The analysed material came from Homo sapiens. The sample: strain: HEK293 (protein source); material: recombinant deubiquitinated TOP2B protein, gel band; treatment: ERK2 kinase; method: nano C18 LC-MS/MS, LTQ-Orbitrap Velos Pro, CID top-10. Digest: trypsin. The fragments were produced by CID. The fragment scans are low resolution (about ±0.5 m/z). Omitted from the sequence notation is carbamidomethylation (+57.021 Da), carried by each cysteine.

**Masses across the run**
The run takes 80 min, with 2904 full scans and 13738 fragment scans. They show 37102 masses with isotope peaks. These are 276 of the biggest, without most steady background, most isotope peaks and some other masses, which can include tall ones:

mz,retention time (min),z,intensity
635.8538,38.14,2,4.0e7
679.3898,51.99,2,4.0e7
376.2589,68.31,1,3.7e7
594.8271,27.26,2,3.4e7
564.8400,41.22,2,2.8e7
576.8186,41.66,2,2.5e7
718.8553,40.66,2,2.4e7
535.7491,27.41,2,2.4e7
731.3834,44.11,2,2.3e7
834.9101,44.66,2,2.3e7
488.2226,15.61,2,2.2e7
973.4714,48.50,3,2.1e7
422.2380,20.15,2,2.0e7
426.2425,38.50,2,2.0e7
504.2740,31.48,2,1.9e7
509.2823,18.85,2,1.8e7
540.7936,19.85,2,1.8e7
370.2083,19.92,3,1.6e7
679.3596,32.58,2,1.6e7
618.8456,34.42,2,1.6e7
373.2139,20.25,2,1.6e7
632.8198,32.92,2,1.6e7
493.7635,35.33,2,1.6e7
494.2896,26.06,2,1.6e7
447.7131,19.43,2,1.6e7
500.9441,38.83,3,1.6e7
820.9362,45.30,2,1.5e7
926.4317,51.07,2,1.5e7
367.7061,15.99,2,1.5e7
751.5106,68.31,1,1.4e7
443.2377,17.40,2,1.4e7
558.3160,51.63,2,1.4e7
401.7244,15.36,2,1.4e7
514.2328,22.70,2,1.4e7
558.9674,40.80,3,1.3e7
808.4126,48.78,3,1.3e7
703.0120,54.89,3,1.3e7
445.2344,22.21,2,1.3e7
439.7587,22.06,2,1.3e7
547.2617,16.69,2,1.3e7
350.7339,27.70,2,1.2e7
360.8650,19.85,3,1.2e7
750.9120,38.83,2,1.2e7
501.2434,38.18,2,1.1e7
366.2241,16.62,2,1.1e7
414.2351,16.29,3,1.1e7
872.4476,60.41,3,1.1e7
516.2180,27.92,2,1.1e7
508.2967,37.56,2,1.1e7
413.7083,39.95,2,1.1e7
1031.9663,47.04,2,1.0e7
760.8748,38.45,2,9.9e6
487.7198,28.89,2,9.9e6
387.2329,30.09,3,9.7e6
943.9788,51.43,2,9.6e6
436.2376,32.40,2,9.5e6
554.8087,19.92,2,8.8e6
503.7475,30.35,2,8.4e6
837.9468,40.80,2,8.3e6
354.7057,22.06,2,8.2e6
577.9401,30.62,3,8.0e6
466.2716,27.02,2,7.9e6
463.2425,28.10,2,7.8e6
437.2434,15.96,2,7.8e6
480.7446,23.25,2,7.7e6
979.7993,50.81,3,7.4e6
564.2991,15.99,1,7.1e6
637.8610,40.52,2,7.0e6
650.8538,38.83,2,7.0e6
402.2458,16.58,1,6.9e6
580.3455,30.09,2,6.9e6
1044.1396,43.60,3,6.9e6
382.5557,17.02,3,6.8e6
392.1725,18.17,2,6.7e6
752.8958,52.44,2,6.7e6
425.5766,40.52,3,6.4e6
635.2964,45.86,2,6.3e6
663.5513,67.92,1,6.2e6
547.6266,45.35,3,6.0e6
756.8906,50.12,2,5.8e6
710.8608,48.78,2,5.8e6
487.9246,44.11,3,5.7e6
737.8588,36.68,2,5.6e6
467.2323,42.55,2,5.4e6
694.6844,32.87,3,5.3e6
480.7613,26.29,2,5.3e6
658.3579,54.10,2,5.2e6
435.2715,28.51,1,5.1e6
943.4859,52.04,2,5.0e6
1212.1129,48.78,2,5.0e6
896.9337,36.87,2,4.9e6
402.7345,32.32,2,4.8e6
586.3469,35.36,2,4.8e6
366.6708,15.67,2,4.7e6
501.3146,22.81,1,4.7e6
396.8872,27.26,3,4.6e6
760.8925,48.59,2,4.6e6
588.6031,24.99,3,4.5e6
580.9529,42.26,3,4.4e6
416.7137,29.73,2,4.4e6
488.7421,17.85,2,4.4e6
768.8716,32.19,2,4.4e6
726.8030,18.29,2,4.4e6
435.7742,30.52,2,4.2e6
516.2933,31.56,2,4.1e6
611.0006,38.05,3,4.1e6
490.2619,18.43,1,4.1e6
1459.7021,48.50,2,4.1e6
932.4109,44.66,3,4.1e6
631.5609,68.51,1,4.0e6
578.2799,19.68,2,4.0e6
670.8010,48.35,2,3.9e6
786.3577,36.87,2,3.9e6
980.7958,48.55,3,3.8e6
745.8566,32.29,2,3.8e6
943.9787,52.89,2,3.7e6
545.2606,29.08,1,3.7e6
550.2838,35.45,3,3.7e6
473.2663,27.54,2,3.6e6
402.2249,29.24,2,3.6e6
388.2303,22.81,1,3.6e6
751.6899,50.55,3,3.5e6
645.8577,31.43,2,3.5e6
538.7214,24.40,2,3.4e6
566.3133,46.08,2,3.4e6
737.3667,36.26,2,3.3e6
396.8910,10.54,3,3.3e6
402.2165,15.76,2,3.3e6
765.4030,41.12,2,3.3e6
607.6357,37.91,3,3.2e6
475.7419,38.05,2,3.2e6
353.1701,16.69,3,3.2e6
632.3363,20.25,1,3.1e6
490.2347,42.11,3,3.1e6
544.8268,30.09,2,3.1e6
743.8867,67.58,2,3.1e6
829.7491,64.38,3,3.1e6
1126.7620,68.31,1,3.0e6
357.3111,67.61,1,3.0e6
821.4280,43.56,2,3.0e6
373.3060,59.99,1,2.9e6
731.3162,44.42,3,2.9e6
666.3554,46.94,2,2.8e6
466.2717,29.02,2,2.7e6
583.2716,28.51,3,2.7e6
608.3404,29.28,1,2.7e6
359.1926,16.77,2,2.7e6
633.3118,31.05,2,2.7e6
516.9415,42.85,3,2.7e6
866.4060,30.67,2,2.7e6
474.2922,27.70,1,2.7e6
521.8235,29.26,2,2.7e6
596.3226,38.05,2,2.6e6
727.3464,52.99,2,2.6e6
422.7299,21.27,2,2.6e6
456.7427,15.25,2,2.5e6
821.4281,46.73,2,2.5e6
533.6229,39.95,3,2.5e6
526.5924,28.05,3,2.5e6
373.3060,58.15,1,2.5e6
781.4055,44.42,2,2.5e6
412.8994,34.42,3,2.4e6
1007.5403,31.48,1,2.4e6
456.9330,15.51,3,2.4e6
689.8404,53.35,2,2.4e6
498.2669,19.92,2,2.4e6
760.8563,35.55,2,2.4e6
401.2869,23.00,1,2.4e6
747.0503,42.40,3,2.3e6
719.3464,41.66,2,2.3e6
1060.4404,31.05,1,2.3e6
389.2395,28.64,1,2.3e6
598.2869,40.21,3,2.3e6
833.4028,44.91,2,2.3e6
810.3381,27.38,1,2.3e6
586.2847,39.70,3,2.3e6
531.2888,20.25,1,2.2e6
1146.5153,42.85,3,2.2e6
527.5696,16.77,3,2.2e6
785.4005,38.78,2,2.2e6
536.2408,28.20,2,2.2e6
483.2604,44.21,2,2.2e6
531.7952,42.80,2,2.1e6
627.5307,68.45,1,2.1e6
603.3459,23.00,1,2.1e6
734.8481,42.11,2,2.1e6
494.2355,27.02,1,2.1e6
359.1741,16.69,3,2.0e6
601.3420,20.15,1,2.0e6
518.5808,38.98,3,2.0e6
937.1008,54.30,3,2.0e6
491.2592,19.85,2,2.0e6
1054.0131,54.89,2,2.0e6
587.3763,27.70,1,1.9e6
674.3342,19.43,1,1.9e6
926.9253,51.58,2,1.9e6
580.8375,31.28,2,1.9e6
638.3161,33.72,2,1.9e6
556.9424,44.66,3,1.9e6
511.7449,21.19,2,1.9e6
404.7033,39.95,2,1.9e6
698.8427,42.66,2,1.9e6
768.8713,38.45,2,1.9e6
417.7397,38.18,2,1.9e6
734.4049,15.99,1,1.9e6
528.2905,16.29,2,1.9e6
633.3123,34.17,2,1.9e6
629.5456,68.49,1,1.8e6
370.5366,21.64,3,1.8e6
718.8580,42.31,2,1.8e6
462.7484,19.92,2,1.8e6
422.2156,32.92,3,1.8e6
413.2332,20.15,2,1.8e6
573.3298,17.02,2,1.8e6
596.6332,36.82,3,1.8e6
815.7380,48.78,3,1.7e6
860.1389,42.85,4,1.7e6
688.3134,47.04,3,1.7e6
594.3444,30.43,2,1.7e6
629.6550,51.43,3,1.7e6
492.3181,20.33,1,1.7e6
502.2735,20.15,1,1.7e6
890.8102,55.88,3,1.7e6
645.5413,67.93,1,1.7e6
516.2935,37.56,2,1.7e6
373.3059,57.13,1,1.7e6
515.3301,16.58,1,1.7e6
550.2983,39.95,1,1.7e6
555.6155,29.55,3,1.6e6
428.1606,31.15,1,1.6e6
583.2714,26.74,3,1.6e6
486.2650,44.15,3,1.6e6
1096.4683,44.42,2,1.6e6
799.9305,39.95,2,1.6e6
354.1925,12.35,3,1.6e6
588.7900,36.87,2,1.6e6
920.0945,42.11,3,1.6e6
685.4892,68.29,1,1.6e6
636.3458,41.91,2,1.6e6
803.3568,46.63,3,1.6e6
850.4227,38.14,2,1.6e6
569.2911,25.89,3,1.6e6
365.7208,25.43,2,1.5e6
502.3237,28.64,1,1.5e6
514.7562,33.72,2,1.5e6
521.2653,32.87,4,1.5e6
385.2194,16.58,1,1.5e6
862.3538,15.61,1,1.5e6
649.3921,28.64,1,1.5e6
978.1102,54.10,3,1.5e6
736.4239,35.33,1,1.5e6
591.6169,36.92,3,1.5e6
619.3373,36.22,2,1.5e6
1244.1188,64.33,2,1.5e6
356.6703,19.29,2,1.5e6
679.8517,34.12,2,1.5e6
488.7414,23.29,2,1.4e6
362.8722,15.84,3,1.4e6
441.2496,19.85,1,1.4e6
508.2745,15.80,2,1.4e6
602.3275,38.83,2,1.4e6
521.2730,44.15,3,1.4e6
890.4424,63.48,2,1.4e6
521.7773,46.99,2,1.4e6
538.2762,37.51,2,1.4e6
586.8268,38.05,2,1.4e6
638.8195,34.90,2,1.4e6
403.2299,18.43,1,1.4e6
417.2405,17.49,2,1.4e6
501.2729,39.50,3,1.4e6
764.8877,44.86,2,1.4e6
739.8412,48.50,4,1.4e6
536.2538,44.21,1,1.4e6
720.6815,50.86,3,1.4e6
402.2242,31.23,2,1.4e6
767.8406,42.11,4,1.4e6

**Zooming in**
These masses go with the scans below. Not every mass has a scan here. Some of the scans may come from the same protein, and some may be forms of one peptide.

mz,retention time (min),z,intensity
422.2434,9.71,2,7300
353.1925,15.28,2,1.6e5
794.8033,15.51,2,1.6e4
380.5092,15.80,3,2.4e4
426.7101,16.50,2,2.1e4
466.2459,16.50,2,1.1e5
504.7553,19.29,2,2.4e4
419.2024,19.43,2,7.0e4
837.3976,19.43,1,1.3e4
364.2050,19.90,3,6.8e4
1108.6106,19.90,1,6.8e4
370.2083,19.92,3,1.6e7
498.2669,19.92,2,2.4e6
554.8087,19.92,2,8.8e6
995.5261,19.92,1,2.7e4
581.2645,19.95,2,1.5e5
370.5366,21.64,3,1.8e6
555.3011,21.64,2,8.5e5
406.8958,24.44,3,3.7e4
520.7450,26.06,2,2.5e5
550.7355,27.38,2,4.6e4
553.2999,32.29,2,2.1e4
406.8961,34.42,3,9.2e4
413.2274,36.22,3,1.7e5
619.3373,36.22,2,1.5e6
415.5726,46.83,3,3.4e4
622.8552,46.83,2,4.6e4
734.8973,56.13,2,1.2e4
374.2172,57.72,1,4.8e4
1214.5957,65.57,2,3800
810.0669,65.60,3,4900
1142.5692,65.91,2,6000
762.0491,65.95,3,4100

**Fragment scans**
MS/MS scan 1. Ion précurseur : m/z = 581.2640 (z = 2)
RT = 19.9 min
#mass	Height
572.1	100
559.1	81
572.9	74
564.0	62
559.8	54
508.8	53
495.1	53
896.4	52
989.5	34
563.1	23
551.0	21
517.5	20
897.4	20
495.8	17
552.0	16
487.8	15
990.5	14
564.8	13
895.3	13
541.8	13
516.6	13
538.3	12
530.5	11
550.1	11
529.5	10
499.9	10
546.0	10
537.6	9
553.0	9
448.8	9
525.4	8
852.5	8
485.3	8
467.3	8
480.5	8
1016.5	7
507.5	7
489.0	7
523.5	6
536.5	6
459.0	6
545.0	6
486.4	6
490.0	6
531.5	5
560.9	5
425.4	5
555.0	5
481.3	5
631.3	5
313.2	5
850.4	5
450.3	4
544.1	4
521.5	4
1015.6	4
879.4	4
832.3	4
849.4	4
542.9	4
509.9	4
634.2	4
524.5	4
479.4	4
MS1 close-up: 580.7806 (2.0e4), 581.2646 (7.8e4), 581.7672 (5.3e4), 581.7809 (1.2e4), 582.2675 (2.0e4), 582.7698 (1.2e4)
Peptide: none found

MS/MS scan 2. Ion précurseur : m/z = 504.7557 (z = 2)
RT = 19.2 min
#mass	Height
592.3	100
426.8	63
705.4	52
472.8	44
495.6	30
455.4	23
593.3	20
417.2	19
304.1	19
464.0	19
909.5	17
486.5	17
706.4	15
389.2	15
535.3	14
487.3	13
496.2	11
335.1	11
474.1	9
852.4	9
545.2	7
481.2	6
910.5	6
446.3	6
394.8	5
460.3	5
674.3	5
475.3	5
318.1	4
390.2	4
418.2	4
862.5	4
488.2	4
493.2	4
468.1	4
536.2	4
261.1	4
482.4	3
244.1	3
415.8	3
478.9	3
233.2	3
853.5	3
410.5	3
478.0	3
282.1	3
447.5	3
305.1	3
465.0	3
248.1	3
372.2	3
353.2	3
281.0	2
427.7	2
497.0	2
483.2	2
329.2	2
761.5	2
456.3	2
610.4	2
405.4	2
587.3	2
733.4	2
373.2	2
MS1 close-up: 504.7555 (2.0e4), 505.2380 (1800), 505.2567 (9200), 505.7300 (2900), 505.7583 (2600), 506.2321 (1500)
Peptide: VGM[+15.9949]LGAESTK, 0.99
Fragment annotation:
y2+ 248.1
y3+ 335.1
y5+ 535.3
y6+ 592.3
y7+ 705.4
y7++ 353.2
y8+ 852.4
y8++ 426.8
y9+ 909.5
y9++ 455.4
b3+ 304.1
b4+ 417.2
b5+ 474.1
b6+ 545.2
b7+ 674.3
b9+ 862.5
y3-NH3+ 318.1
a4+ 389.2
precursor-H2O++ 495.6
b4+ iso1 418.2
y5+ iso1 536.2
y6+ iso1 593.3
y7+ iso1 706.4
y8+ iso1 853.5
y9+ iso1 910.5

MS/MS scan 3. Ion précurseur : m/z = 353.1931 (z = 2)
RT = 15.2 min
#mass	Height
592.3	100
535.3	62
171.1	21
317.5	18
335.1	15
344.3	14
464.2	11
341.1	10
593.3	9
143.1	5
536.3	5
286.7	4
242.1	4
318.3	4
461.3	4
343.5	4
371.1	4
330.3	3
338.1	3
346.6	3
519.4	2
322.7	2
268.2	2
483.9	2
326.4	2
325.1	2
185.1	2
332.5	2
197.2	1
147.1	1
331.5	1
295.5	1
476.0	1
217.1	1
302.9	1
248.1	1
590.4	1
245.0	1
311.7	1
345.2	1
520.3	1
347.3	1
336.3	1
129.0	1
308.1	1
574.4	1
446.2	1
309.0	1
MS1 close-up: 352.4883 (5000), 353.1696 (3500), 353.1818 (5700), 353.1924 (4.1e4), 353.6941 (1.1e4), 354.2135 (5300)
Relative to scan 2, the neutral mass is about 303.13 Da lighter. Recurring here: scan 2's y3+, y5+ and y6+. Moved by the same mass: that scan's b5+ to 171.1 (b2+ here), b6+ to 242.1 (b3+ here), b7+ to 371.1 (b4+ here).
Peptide: LGAESTK, 0.99
Fragment annotation:
y3+ 335.1
y4+ 464.2
y5+ 535.3
y5++ 268.2
y6+ 592.3
b2+ 171.1
b3+ 242.1
b4+ 371.1
a2+ 143.1
precursor-H2O++ 344.3
y5+ iso1 536.3
y6+ iso1 593.3

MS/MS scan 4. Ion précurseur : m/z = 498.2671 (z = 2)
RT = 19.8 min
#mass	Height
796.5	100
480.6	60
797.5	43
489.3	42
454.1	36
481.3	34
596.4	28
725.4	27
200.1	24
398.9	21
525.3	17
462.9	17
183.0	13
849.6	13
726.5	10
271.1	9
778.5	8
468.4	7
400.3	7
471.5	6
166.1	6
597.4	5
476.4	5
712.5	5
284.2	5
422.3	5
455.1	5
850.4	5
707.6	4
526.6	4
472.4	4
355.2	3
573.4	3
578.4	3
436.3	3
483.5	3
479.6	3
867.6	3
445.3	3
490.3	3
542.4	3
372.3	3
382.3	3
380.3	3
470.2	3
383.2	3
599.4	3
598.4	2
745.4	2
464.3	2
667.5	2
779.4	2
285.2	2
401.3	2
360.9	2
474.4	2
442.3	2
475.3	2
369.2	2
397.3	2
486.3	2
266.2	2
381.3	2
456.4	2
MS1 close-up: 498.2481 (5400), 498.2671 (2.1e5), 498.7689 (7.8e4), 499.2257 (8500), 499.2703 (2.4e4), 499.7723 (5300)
Peptide: AQAEAAGLHK, 0.99
Fragment annotation:
y2+ 284.2
y3+ 397.3
y5+ 525.3
y6+ 596.4
y7+ 725.4
y8+ 796.5
y8++ 398.9
y9++ 462.9
b2+ 200.1
b3+ 271.1
b4+ 400.3
b6+ 542.4
b7+ 599.4
b8+ 712.5
b9+ 849.6
y2-H2O+ 266.2
y3-NH3+ 380.3
y4-H2O+ 436.3
y6-H2O+ 578.4
y8-H2O+ 778.5
b2-NH3+ 183.0
b4-H2O+ 382.3
a4+ 372.3
precursor-H2O++ 489.3
b4+ iso1 401.3
y6+ iso1 597.4
y7+ iso1 726.5
y8+ iso1 797.5
b9+ iso1 850.4

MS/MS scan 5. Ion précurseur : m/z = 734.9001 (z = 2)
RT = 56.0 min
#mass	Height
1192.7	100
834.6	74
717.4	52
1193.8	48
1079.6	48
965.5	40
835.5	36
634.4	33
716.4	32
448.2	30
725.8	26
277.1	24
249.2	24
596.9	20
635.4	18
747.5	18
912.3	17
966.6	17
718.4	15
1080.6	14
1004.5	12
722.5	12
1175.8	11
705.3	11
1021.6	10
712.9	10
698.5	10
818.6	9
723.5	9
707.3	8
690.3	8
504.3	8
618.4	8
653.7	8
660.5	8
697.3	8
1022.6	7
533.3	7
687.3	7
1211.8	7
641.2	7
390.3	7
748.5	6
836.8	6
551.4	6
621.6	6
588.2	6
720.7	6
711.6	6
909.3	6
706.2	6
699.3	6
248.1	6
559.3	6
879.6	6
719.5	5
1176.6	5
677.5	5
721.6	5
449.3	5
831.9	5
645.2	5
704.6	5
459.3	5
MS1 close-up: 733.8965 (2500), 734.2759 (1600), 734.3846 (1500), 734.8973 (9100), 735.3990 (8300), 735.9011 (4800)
Peptide: YILNMSLWSLTK, 0.99
Fragment annotation:
y2+ 248.1
y4+ 448.2
y5+ 634.4
y6+ 747.5
y7+ 834.6
y8+ 965.5
y9+ 1079.6
y10+ 1192.7
y10++ 596.9
b2+ 277.1
b3+ 390.3
b4+ 504.3
b5+ 635.4
b6+ 722.5
b8+ 1021.6
b5-NH3+ 618.4
b6-NH3+ 705.3
b7-NH3+ 818.6
b8-NH3+ 1004.5
a2+ 249.2
precursor-H2O++ 725.8
y4+ iso1 449.3
b6-NH3+ iso1 706.2
y6+ iso1 748.5
y8+ iso1 966.6
b8+ iso1 1022.6
y9+ iso1 1080.6
y10+ iso1 1193.8

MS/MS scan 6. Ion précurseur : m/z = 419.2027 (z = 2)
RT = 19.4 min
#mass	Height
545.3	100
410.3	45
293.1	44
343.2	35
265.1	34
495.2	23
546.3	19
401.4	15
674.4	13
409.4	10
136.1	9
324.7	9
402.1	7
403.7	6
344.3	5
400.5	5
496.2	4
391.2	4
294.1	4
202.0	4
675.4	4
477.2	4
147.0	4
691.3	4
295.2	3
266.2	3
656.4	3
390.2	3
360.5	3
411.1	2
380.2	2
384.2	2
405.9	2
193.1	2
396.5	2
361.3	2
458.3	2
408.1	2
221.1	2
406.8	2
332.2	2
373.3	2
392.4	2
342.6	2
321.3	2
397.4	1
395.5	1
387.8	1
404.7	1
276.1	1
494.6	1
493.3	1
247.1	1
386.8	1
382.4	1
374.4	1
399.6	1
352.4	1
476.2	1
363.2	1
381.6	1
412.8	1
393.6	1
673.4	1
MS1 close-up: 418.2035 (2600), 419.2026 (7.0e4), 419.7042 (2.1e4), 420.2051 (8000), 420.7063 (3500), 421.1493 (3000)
Peptide: YESDPVK, 0.98
Fragment annotation:
y1+ 147.0
y3+ 343.2
y4+ 458.3
y5+ 545.3
y6+ 674.4
b2+ 293.1
b3+ 380.2
b4+ 495.2
b6+ 691.3
y6-H2O+ 656.4
b4-H2O+ 477.2
a2+ 265.1
precursor-H2O++ 410.3
b4+ iso1 496.2
y5+ iso1 546.3
y6+ iso1 675.4

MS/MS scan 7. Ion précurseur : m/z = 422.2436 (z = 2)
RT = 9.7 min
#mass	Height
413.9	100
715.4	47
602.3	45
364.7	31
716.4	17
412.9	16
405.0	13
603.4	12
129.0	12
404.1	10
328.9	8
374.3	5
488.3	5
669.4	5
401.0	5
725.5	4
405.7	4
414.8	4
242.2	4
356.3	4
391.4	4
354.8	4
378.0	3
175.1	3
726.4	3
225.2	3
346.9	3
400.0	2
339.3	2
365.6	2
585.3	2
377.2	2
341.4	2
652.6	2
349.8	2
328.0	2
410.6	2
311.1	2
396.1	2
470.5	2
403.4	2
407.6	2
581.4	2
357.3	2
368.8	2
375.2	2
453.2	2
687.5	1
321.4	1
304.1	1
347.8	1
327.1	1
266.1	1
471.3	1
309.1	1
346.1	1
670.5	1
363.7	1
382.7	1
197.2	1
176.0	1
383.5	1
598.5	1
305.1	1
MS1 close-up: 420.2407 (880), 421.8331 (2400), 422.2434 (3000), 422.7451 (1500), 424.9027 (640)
Peptide: KLNNQAR, 0.99
Fragment annotation:
y1+ 175.1
y3+ 374.3
y4+ 488.3
y5+ 602.3
y6+ 715.4
b2+ 242.2
b6+ 669.4
y5-NH3+ 585.3
b2-NH3+ 225.2
b3-NH3+ 339.3
y3+ iso1 375.2
y5+ iso1 603.4
b6+ iso1 670.5
y6+ iso1 716.4

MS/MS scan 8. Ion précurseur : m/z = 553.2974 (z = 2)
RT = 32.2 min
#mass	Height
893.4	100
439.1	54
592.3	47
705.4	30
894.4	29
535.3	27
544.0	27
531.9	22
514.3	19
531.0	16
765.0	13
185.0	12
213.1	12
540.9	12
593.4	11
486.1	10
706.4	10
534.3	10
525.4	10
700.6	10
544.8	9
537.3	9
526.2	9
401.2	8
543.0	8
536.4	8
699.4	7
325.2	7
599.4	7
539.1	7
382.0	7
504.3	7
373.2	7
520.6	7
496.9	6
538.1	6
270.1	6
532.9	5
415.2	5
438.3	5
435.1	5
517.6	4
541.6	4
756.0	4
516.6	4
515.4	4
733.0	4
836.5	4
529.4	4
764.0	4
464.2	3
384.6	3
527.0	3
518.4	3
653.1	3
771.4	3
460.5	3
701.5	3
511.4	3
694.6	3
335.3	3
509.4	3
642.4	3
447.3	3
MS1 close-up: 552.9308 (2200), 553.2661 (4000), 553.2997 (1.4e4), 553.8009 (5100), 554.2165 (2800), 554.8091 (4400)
Compared with scan 3, the neutral mass is about 400.21 Da heavier. Shared peaks include that scan's y3+, y4+, y5+ and y6+. Moved by the same mass: that scan's b3+ to 642.4 (b7+ here), b4+ to 771.4 (b8+ here).
Peptide: LVGMLGAESTK, 0.99
Fragment annotation:
y3+ 335.3
y4+ 464.2
y5+ 535.3
y6+ 592.3
y7+ 705.4
y8+ 836.5
y9+ 893.4
b2+ 213.1
b3+ 270.1
b4+ 401.2
b5+ 514.3
b7+ 642.4
b8+ 771.4
a2+ 185.0
a4+ 373.2
b5+ iso1 515.4
y5+ iso1 536.4
y6+ iso1 593.4
y7+ iso1 706.4
y9+ iso1 894.4

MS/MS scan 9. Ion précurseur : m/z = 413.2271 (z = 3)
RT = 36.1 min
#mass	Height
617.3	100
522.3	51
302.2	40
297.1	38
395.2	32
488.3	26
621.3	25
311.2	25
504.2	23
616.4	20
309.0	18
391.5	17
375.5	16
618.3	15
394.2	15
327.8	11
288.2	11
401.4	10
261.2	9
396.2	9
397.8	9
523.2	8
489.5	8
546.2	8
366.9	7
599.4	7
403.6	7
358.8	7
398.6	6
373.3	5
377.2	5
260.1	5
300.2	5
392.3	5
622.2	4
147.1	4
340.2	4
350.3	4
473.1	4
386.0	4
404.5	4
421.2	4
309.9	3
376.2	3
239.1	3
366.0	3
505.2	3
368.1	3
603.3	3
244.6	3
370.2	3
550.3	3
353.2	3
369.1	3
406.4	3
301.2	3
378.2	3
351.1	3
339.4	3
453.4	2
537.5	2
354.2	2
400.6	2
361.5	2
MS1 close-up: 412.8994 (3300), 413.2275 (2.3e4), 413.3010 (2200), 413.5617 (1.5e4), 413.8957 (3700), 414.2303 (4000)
Peptide: KYETVQ[+0.9840]DILK, 0.99
Fragment annotation:
y1+ 147.1
y2+ 260.1
y3+ 373.3
y4+ 488.3
y5+ 617.3
y5++ 309.0
b3+ 421.2
b4+ 522.3
b5+ 621.3
b5++ 311.2
b6++ 375.5
b4-H2O+ 504.2
b5-H2O++ 302.2
y4+ iso1 489.5
b4+ iso1 523.2
y5+ iso1 618.3
b5+ iso1 622.2

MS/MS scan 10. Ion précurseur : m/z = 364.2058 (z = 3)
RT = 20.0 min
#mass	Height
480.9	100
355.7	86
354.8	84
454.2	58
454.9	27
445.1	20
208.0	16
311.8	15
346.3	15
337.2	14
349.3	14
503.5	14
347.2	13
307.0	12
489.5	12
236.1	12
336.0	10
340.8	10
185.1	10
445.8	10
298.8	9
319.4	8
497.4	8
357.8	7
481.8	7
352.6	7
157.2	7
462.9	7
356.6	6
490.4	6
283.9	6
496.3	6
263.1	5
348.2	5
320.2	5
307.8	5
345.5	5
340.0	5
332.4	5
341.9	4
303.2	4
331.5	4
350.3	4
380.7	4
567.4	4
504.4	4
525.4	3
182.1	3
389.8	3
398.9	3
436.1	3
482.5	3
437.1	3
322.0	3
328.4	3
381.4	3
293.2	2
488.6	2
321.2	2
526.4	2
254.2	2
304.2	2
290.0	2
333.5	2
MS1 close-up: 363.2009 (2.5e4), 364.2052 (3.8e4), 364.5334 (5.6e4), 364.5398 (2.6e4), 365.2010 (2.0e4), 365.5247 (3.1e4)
Peptide: LAQAE[-18.0106]AAGLHK, 0.75
Fragment annotation:
y4+ 454.2
y5+ 525.4
y6++ 298.8
y10++ 489.5
b2+ 185.1
b7++ 319.4

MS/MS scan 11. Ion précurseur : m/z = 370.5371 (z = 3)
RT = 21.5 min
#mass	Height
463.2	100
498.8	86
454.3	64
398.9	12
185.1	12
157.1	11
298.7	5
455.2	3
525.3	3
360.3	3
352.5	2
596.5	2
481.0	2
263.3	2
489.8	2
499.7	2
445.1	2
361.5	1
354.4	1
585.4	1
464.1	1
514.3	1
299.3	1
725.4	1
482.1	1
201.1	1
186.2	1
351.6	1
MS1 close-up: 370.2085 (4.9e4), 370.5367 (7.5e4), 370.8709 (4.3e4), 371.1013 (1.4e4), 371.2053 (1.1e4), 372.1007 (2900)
Compared with scan 4, this peptide measures about 114.07 Da heavier. Recurring here: that scan's y5+, y6+, y7+, y8++ and y9++. Shifted by that mass: that scan's b4+ to 514.3 (b5+ here).
Peptide: LAQ[+0.9840]AEAAGLHK, 0.98
Fragment annotation:
y4+ 454.3
y5+ 525.3
y6+ 596.5
y6++ 298.7
y7+ 725.4
y8++ 398.9
y9++ 463.2
y10++ 498.8
b2+ 185.1
b5+ 514.3
a2+ 157.1
y4+ iso1 455.2

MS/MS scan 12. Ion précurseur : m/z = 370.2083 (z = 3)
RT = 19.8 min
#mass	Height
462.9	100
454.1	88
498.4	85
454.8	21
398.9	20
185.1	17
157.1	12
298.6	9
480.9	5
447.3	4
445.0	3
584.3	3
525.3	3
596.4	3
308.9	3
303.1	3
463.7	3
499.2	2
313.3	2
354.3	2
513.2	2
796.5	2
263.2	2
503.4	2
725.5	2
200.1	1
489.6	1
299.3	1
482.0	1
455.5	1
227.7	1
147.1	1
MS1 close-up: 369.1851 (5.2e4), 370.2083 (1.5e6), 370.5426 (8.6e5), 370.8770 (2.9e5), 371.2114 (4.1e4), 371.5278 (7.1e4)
Relative to scan 11, this peptide measures about 0.99 Da lighter. Recurring here: that scan's b2+, y5+, y6+, y6++, y7+, y8++, y9++ and y10++.
Peptide: LAQAEAAGLHK, 0.99
Fragment annotation:
y1+ 147.1
y5+ 525.3
y5++ 263.2
y6+ 596.4
y6++ 298.6
y7+ 725.5
y8+ 796.5
y8++ 398.9
y9++ 462.9
y10++ 498.4
b2+ 185.1
b3+ 313.3
b5+ 513.2
b6+ 584.3
y7-H2O++ 354.3
a2+ or b3++ 157.1

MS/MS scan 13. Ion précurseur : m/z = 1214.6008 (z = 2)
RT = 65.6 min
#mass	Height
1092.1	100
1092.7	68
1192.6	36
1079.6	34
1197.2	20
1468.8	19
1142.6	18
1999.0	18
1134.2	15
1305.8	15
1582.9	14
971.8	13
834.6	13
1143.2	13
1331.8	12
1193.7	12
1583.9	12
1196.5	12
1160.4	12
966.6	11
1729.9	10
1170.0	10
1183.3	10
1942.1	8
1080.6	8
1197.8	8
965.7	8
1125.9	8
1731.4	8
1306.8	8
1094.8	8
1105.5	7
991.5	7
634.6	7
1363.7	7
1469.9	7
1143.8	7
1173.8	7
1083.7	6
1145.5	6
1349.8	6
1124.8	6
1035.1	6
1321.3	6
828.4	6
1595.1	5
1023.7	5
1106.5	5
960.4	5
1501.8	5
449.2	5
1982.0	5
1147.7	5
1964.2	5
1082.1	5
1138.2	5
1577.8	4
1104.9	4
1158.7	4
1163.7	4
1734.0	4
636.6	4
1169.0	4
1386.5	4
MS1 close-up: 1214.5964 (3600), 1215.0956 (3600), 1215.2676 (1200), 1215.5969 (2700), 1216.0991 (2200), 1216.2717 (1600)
Against scan 5, this peptide measures about 959.40 Da heavier. The peaks in common include scan 5's y5+, y7+, y8+, y9+ and y10+. Shifted by that mass: scan 5's b3+ to 1349.8 (b13+ here).
Peptide: SGTPSGPDFNYILNMSLWSLTK, 0.99
Fragment annotation:
y5+ 634.6
y7+ 834.6
y8+ 965.7
y9+ 1079.6
y10+ 1192.6
y11+ 1305.8
y12+ 1468.8
y13+ 1582.9
y14+ 1729.9
y16+ 1942.1
y16++ 971.8
y17+ 1999.0
y19++ 1092.1
y20++ 1142.6
b10+ 960.4
b13+ 1349.8
y17-NH3+ 1982.0
b9-H2O+ 828.4
b11-H2O+ 1105.5
b15-NH3+ 1577.8
y9+ iso1 1080.6
y10+ iso1 1193.7
y11+ iso1 1306.8
y12+ iso1 1469.9
y13+ iso1 1583.9

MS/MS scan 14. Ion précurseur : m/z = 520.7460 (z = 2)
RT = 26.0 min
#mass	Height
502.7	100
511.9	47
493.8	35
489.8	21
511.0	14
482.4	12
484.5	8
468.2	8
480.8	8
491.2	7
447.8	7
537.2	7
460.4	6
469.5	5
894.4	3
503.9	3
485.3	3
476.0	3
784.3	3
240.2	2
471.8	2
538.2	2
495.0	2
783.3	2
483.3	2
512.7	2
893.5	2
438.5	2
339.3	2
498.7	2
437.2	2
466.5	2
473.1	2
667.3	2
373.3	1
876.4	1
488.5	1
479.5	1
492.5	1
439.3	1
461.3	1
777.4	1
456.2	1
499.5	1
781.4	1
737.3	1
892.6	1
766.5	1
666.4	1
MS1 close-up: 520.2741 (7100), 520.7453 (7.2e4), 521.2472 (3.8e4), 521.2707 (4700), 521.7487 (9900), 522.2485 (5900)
Peptide: EKVEELIK with an iron(III) ion in place of three protons (+52.911 Da) (unlocalised), 0.90
Fragment annotation:
y4+ 502.7
y6+ 783.3
y4-H2O+ 484.5
b2-H2O+ 240.2
precursor-H2O++ 511.9
y4+ iso1 503.9

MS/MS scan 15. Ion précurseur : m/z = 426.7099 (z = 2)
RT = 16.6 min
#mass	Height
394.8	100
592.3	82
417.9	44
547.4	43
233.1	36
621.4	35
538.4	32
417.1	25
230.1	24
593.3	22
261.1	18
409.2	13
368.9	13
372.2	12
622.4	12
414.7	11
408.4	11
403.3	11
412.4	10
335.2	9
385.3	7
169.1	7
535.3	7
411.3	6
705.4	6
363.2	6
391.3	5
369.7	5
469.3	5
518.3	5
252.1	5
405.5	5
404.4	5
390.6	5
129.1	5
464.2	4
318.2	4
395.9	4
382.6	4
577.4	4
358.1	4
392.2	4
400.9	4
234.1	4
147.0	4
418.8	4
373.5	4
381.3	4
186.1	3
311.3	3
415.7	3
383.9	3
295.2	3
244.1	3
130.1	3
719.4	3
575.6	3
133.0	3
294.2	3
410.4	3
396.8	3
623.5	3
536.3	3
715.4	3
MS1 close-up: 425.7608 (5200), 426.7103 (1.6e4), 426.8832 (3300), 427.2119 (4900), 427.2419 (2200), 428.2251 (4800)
Compared with scan 2, this peptide measures about 156.09 Da lighter. Shared peaks include scan 2's y3+, y5+, y6+ and y7+. Shifted by that mass: that scan's b4+ to 261.1 (b2+ here).
Peptide: M[+15.9949]LGAESTK, 0.99
Fragment annotation:
y1+ 147.0
y3+ 335.2
y4+ 464.2
y5+ 535.3
y6+ 592.3
y7+ 705.4
b2+ 261.1
y1-H2O+ 129.1
y2-H2O+ 230.1
a2+ 233.1
precursor-H2O++ 417.9
y5+ iso1 536.3
y6+ iso1 593.3

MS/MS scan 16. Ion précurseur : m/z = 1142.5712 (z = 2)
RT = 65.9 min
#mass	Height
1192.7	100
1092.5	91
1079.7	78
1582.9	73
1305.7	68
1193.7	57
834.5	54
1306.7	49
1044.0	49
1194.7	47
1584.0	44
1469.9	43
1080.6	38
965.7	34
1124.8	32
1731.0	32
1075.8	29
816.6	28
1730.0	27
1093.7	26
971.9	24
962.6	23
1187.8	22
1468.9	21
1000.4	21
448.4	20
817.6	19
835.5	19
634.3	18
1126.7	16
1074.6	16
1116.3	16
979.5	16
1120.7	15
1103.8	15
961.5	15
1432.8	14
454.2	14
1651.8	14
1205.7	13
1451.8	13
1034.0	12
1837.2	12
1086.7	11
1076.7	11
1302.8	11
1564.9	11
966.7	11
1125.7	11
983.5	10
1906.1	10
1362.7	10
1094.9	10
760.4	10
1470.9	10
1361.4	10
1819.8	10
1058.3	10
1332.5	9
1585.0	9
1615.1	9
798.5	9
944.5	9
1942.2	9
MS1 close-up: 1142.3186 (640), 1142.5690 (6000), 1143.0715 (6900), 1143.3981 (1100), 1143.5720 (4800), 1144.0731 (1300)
Against scan 13, the neutral mass is about 144.06 Da lighter. The peaks in common include that scan's y8+, y9+, y10+, y11+, y12+, y13+, y14+ and y16+. Shifted by that mass: scan 13's b13+ to 1205.7 (b11+ here).
Peptide: TPSGPDFNYILNMSLWSLTK, 0.99
Fragment annotation:
y4+ 448.4
y5+ 634.3
y7+ 834.5
y8+ 965.7
y9+ 1079.7
y10+ 1192.7
y11+ 1305.7
y12+ 1468.9
y13+ 1582.9
y14+ 1730.0
y16+ 1942.2
y17++ 1000.4
y18++ 1044.0
b9+ 979.5
b11+ 1205.7
y12-NH3+ 1451.8
y13-H2O+ 1564.9
b8-H2O+ 798.5
b9-H2O+ 961.5
b10-H2O+ 1074.6
b12-NH3+ 1302.8
b13-H2O+ 1432.8
b16-NH3+ 1819.8
y7-H2O+ or b8+ 816.6
b9-NH3+ or y16-H2O++ 962.6
b10+ or y19++ 1092.5
y7+ iso1 835.5
y8+ iso1 966.7
y9+ iso1 1080.6
y10+ iso1 1193.7
y11+ iso1 1306.7
y13+ iso1 1584.0
y14+ iso1 1731.0

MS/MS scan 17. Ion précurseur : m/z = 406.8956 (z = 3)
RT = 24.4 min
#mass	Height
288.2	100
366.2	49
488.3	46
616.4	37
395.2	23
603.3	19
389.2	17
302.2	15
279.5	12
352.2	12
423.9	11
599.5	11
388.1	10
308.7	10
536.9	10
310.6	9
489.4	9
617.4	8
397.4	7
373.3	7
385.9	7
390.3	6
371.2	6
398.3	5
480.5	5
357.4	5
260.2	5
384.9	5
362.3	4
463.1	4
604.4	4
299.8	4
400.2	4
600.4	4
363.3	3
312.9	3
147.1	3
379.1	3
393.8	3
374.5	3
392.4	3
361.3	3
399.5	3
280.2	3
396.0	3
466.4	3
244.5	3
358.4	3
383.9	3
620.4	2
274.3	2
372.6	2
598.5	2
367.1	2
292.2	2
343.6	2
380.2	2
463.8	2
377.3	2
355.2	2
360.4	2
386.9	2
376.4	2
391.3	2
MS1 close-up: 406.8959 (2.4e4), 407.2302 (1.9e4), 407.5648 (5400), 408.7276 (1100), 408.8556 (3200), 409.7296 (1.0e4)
Compared with scan 9, this peptide measures about 18.99 Da lighter. Recurring here: that scan's y1+, y2+, y3+, y4+ and y5++. Shifted by that mass, divided by the ion's charge: that scan's b5++ to 302.2, b6++ to 366.2.
Peptide: KYET[-18.0106]VQDILK, 0.55 or KYE[-18.0106]TVQDILK, 0.30
Fragment annotation (first sequence):
y1+ 147.1
y2+ 260.2
y3+ 373.3
y4+ 488.3
y5+ 616.4
y5++ 308.7
b5+ 603.3
b5++ 302.2
b6++ 366.2
b7++ 423.9
y5-NH3+ 599.5
b9++ or y9-H2O++ 536.9
y4+ iso1 489.4
y5-NH3+ iso1 600.4
b5+ iso1 604.4
y5+ iso1 617.4

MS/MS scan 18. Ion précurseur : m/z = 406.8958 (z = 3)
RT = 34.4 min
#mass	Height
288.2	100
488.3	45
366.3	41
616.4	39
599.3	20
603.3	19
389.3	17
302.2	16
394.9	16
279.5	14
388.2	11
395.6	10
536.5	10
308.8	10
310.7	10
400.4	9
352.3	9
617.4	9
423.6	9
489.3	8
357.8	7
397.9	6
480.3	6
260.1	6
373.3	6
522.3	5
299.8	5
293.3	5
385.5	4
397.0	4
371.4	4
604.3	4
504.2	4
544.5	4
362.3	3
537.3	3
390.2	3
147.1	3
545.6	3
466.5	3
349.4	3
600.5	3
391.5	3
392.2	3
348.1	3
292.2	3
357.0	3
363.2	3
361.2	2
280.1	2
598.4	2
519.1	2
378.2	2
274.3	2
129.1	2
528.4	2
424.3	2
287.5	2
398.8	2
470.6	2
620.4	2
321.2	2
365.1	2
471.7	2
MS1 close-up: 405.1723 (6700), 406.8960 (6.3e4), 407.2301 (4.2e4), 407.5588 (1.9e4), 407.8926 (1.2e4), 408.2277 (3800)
Peptide: KYET[-18.0106]VQDILK, 0.50 or KYE[-18.0106]TVQDILK, 0.35
Fragment annotation (first sequence):
y1+ 147.1
y2+ 260.1
y3+ 373.3
y4+ 488.3
y5+ 616.4
y5++ 308.8
b2+ 292.2
b4+ 504.2
b5+ 603.3
b5++ 302.2
b6++ 366.3
b7++ 423.6
y1-H2O+ 129.1
y5-NH3+ 599.3
y4+ iso1 489.3
y5-NH3+ iso1 600.5
b5+ iso1 604.3
y5+ iso1 617.4

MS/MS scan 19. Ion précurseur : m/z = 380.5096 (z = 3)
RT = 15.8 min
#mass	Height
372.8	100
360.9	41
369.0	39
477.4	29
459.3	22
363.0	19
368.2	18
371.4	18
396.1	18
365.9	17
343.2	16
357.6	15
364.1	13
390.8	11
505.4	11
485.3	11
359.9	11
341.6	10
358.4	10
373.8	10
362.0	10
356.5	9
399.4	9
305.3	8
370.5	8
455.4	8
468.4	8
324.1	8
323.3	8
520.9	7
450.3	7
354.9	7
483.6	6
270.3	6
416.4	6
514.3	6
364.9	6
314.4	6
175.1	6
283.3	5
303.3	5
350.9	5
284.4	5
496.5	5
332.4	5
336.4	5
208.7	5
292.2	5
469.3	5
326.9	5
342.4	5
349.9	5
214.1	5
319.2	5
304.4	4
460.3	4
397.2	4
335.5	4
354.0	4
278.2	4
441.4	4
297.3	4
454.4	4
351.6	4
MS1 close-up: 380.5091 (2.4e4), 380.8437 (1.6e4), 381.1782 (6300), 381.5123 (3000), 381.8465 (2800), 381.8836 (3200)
Peptide: GREVNDLKR with an iron(III) ion in place of three protons (+52.911 Da) (unlocalised), 0.90
Fragment annotation:
y1+ 175.1
y2+ 303.3
y6++ 372.8
b2+ 214.1
b3+ 396.1
b5++ 305.3
b3+ iso1 397.2

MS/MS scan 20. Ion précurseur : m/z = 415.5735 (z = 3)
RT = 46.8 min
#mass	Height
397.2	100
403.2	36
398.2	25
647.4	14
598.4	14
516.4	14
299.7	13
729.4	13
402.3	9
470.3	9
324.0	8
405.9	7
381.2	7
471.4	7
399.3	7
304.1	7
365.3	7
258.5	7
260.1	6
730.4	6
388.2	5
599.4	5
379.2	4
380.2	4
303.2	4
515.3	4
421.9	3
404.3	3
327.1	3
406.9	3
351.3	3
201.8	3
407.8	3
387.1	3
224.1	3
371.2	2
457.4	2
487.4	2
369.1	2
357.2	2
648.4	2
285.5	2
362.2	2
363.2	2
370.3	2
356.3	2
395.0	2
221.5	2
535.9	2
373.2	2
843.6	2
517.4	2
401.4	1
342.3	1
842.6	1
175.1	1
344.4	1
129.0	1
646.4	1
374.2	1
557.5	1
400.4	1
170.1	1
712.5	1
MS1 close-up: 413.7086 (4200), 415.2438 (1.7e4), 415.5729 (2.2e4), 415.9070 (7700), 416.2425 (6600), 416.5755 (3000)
Peptide: KDLIQMLVQ[+0.9840]R, 0.98
Fragment annotation:
y2+ 304.1
y3+ 403.2
y4+ 516.4
y5+ 647.4
y6++ 388.2
b3+ 357.2
b4+ 470.3
b5+ 598.4
b5++ 299.7
b6+ 729.4
b6++ 365.3
b7++ 421.9
y3+ iso1 404.3
y4+ iso1 517.4
b5+ iso1 599.4
y5+ iso1 648.4
b6+ iso1 730.4

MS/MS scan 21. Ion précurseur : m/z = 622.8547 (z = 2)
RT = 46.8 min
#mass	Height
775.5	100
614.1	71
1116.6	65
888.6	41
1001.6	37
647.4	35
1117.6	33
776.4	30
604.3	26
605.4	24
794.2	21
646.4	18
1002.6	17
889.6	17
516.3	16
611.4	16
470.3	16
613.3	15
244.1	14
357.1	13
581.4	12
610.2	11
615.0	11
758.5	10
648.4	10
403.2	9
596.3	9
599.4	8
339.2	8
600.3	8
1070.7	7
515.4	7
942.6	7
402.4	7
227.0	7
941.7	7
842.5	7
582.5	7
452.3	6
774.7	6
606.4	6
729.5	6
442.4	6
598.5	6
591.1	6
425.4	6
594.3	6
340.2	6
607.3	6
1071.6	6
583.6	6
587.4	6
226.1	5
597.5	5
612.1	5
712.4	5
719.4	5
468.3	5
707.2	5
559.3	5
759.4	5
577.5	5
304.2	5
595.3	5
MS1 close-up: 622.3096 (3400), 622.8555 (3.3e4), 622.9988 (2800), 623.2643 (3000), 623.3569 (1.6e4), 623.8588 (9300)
Same neutral mass as scan 20, at another charge and at about the same time. Shared peaks include that scan's b3+, b4+, b5+, b6+, y2+, y3+, y4+ and y5+.
Peptide: KDLIQMLVQ[+0.9840]R, 0.98
Fragment annotation:
y2+ 304.2
y3+ 403.2
y4+ 516.3
y5+ 647.4
y6+ 775.5
y7+ 888.6
y8+ 1001.6
y9+ 1116.6
b2+ 244.1
b3+ 357.1
b4+ 470.3
b5+ 598.5
b6+ 729.5
b7+ 842.5
b8+ 941.7
b9+ 1070.7
y6-NH3+ 758.5
b2-H2O+ 226.1
b2-NH3+ 227.0
b3-H2O+ 339.2
b4-H2O+ 452.3
b5-NH3+ 581.4
b6-NH3+ 712.4
a4+ 442.4
precursor-H2O++ 614.1
y5+ iso1 648.4
y6-NH3+ iso1 759.4
y6+ iso1 776.4
y7+ iso1 889.6
y8+ iso1 1002.6
b9+ iso1 1071.6
y9+ iso1 1117.6

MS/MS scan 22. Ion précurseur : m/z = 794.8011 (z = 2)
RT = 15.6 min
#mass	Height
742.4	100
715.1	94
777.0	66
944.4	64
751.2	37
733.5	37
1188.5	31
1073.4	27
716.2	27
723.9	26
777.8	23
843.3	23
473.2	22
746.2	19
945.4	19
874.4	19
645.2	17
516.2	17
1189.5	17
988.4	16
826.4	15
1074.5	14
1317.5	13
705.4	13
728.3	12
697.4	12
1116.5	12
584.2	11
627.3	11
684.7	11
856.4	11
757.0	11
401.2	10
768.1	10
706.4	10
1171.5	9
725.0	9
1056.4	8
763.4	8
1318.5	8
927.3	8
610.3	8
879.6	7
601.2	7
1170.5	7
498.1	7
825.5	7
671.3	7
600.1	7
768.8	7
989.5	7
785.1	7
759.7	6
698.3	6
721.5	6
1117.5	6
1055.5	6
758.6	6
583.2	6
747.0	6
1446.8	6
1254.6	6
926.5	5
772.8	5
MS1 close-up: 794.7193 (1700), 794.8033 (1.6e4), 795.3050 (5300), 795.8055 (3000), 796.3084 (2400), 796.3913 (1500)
Peptide: AAEEDETQNQHDDS, 0.99
Fragment annotation:
y4+ 473.2
y5+ 601.2
y6+ 715.1
y7+ 843.3
y8+ 944.4
y9+ 1073.4
y10+ 1188.5
y11+ 1317.5
y12++ 723.9
b4+ 401.2
b5+ 516.2
b6+ 645.2
b7+ 746.2
b8+ 874.4
b9+ 988.4
b10+ 1116.5
b13++ 742.4
y5-H2O+ 583.2
y5-NH3+ 584.2
y7-NH3+ 826.4
y8-H2O+ 926.5
y8-NH3+ 927.3
y9-H2O+ 1055.5
y9-NH3+ 1056.4
y10-H2O+ 1170.5
y10-NH3+ 1171.5
b5-H2O+ 498.1
b7-H2O+ 728.3
b8-H2O+ 856.4
b6-H2O+ or b11++ 627.3
y6+ iso1 716.2
b7+ iso1 747.0
y8+ iso1 945.4
b9+ iso1 989.5
y9+ iso1 1074.5
b10+ iso1 1117.5
y10+ iso1 1189.5
y11+ iso1 1318.5

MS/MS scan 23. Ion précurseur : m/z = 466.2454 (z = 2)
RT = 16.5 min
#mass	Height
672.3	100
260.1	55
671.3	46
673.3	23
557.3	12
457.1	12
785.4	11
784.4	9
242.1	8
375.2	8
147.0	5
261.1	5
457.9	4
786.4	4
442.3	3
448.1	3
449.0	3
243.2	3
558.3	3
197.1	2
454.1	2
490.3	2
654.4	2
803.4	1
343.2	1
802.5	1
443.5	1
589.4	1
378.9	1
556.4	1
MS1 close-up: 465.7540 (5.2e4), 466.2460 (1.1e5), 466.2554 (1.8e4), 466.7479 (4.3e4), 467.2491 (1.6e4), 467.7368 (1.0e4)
Peptide: GREVN[+0.9840]DLK, 0.99
Fragment annotation:
y1+ 147.0
y2+ 260.1
y3+ 375.2
b3+ 343.2
b4+ 442.3
b5+ 557.3
b6+ 672.3
b7+ 785.4
y2-H2O+ 242.1
b2-NH3+ 197.1
precursor-H2O++ 457.1
b4+ iso1 443.5
b5+ iso1 558.3
b6+ iso1 673.3
b7+ iso1 786.4

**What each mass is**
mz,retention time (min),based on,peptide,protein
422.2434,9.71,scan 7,KLNNQAR,TOP2B (or a close relative)
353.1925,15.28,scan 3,LGAESTK,TOP2B
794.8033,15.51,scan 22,AAEEDETQNQHDDS,TOP2B
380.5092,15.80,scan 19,GREVNDLKR with an iron(III) ion in place of three protons (+52.911 Da) (unlocalised),TOP2B
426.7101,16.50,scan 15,M[+15.9949]LGAESTK,TOP2B
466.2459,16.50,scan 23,GREVN[+0.9840]DLK,TOP2B
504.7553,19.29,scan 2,VGM[+15.9949]LGAESTK,TOP2B
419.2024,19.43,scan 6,YESDPVK,TOP2B
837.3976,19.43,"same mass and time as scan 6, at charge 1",YESDPVK,TOP2B
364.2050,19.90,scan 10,LAQAE[-18.0106]AAGLHK (uncertain),"TOP2B, if the peptide is right"
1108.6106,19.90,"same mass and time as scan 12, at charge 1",LAQAEAAGLHK,TOP2B
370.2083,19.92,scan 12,LAQAEAAGLHK,TOP2B
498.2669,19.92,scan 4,AQAEAAGLHK,TOP2B
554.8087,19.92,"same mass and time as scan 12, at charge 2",LAQAEAAGLHK,TOP2B
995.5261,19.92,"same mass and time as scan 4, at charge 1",AQAEAAGLHK,TOP2B
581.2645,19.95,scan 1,not assigned,-
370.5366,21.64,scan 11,LAQ[+0.9840]AEAAGLHK,TOP2B
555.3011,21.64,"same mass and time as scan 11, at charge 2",LAQ[+0.9840]AEAAGLHK,TOP2B
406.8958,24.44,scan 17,KYET[-18.0106]VQDILK (site uncertain),TOP2B
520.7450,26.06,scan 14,EKVEELIK with an iron(III) ion in place of three protons (+52.911 Da) (unlocalised),TOP2B
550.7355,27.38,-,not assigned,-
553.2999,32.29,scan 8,LVGMLGAESTK,TOP2B
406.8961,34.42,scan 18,KYET[-18.0106]VQDILK (site uncertain),TOP2B
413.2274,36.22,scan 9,KYETVQ[+0.9840]DILK,TOP2B
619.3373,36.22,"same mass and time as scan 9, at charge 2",KYETVQ[+0.9840]DILK,TOP2B
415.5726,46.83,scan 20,KDLIQMLVQ[+0.9840]R,TOP2B
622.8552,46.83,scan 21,KDLIQMLVQ[+0.9840]R,TOP2B
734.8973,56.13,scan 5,YILNMSLWSLTK,TOP2B
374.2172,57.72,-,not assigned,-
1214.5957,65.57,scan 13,SGTPSGPDFNYILNMSLWSLTK,TOP2B
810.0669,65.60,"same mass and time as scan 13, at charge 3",SGTPSGPDFNYILNMSLWSLTK,TOP2B
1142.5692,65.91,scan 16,TPSGPDFNYILNMSLWSLTK,TOP2B
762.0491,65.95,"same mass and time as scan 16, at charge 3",TPSGPDFNYILNMSLWSLTK,TOP2B

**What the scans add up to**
- Scans 2, 3, 4, 5, 6, 7, 8, 9, 11, 12, 13, 14, 15, 16, 17, 18, 19, 20, 21, 22 and 23: 17 peptides of DNA topoisomerase 2-beta (TOP2B, Q02880). These scans cover residues 998-1008, 1032-1041, 1058-1074, 1092-1101, 1103-1109, 1118-1131, 1135-1164 and 1170-1178 of its 1626 residues. 1 of the peptides could also come from a close relative. Scan 10 may belong here too.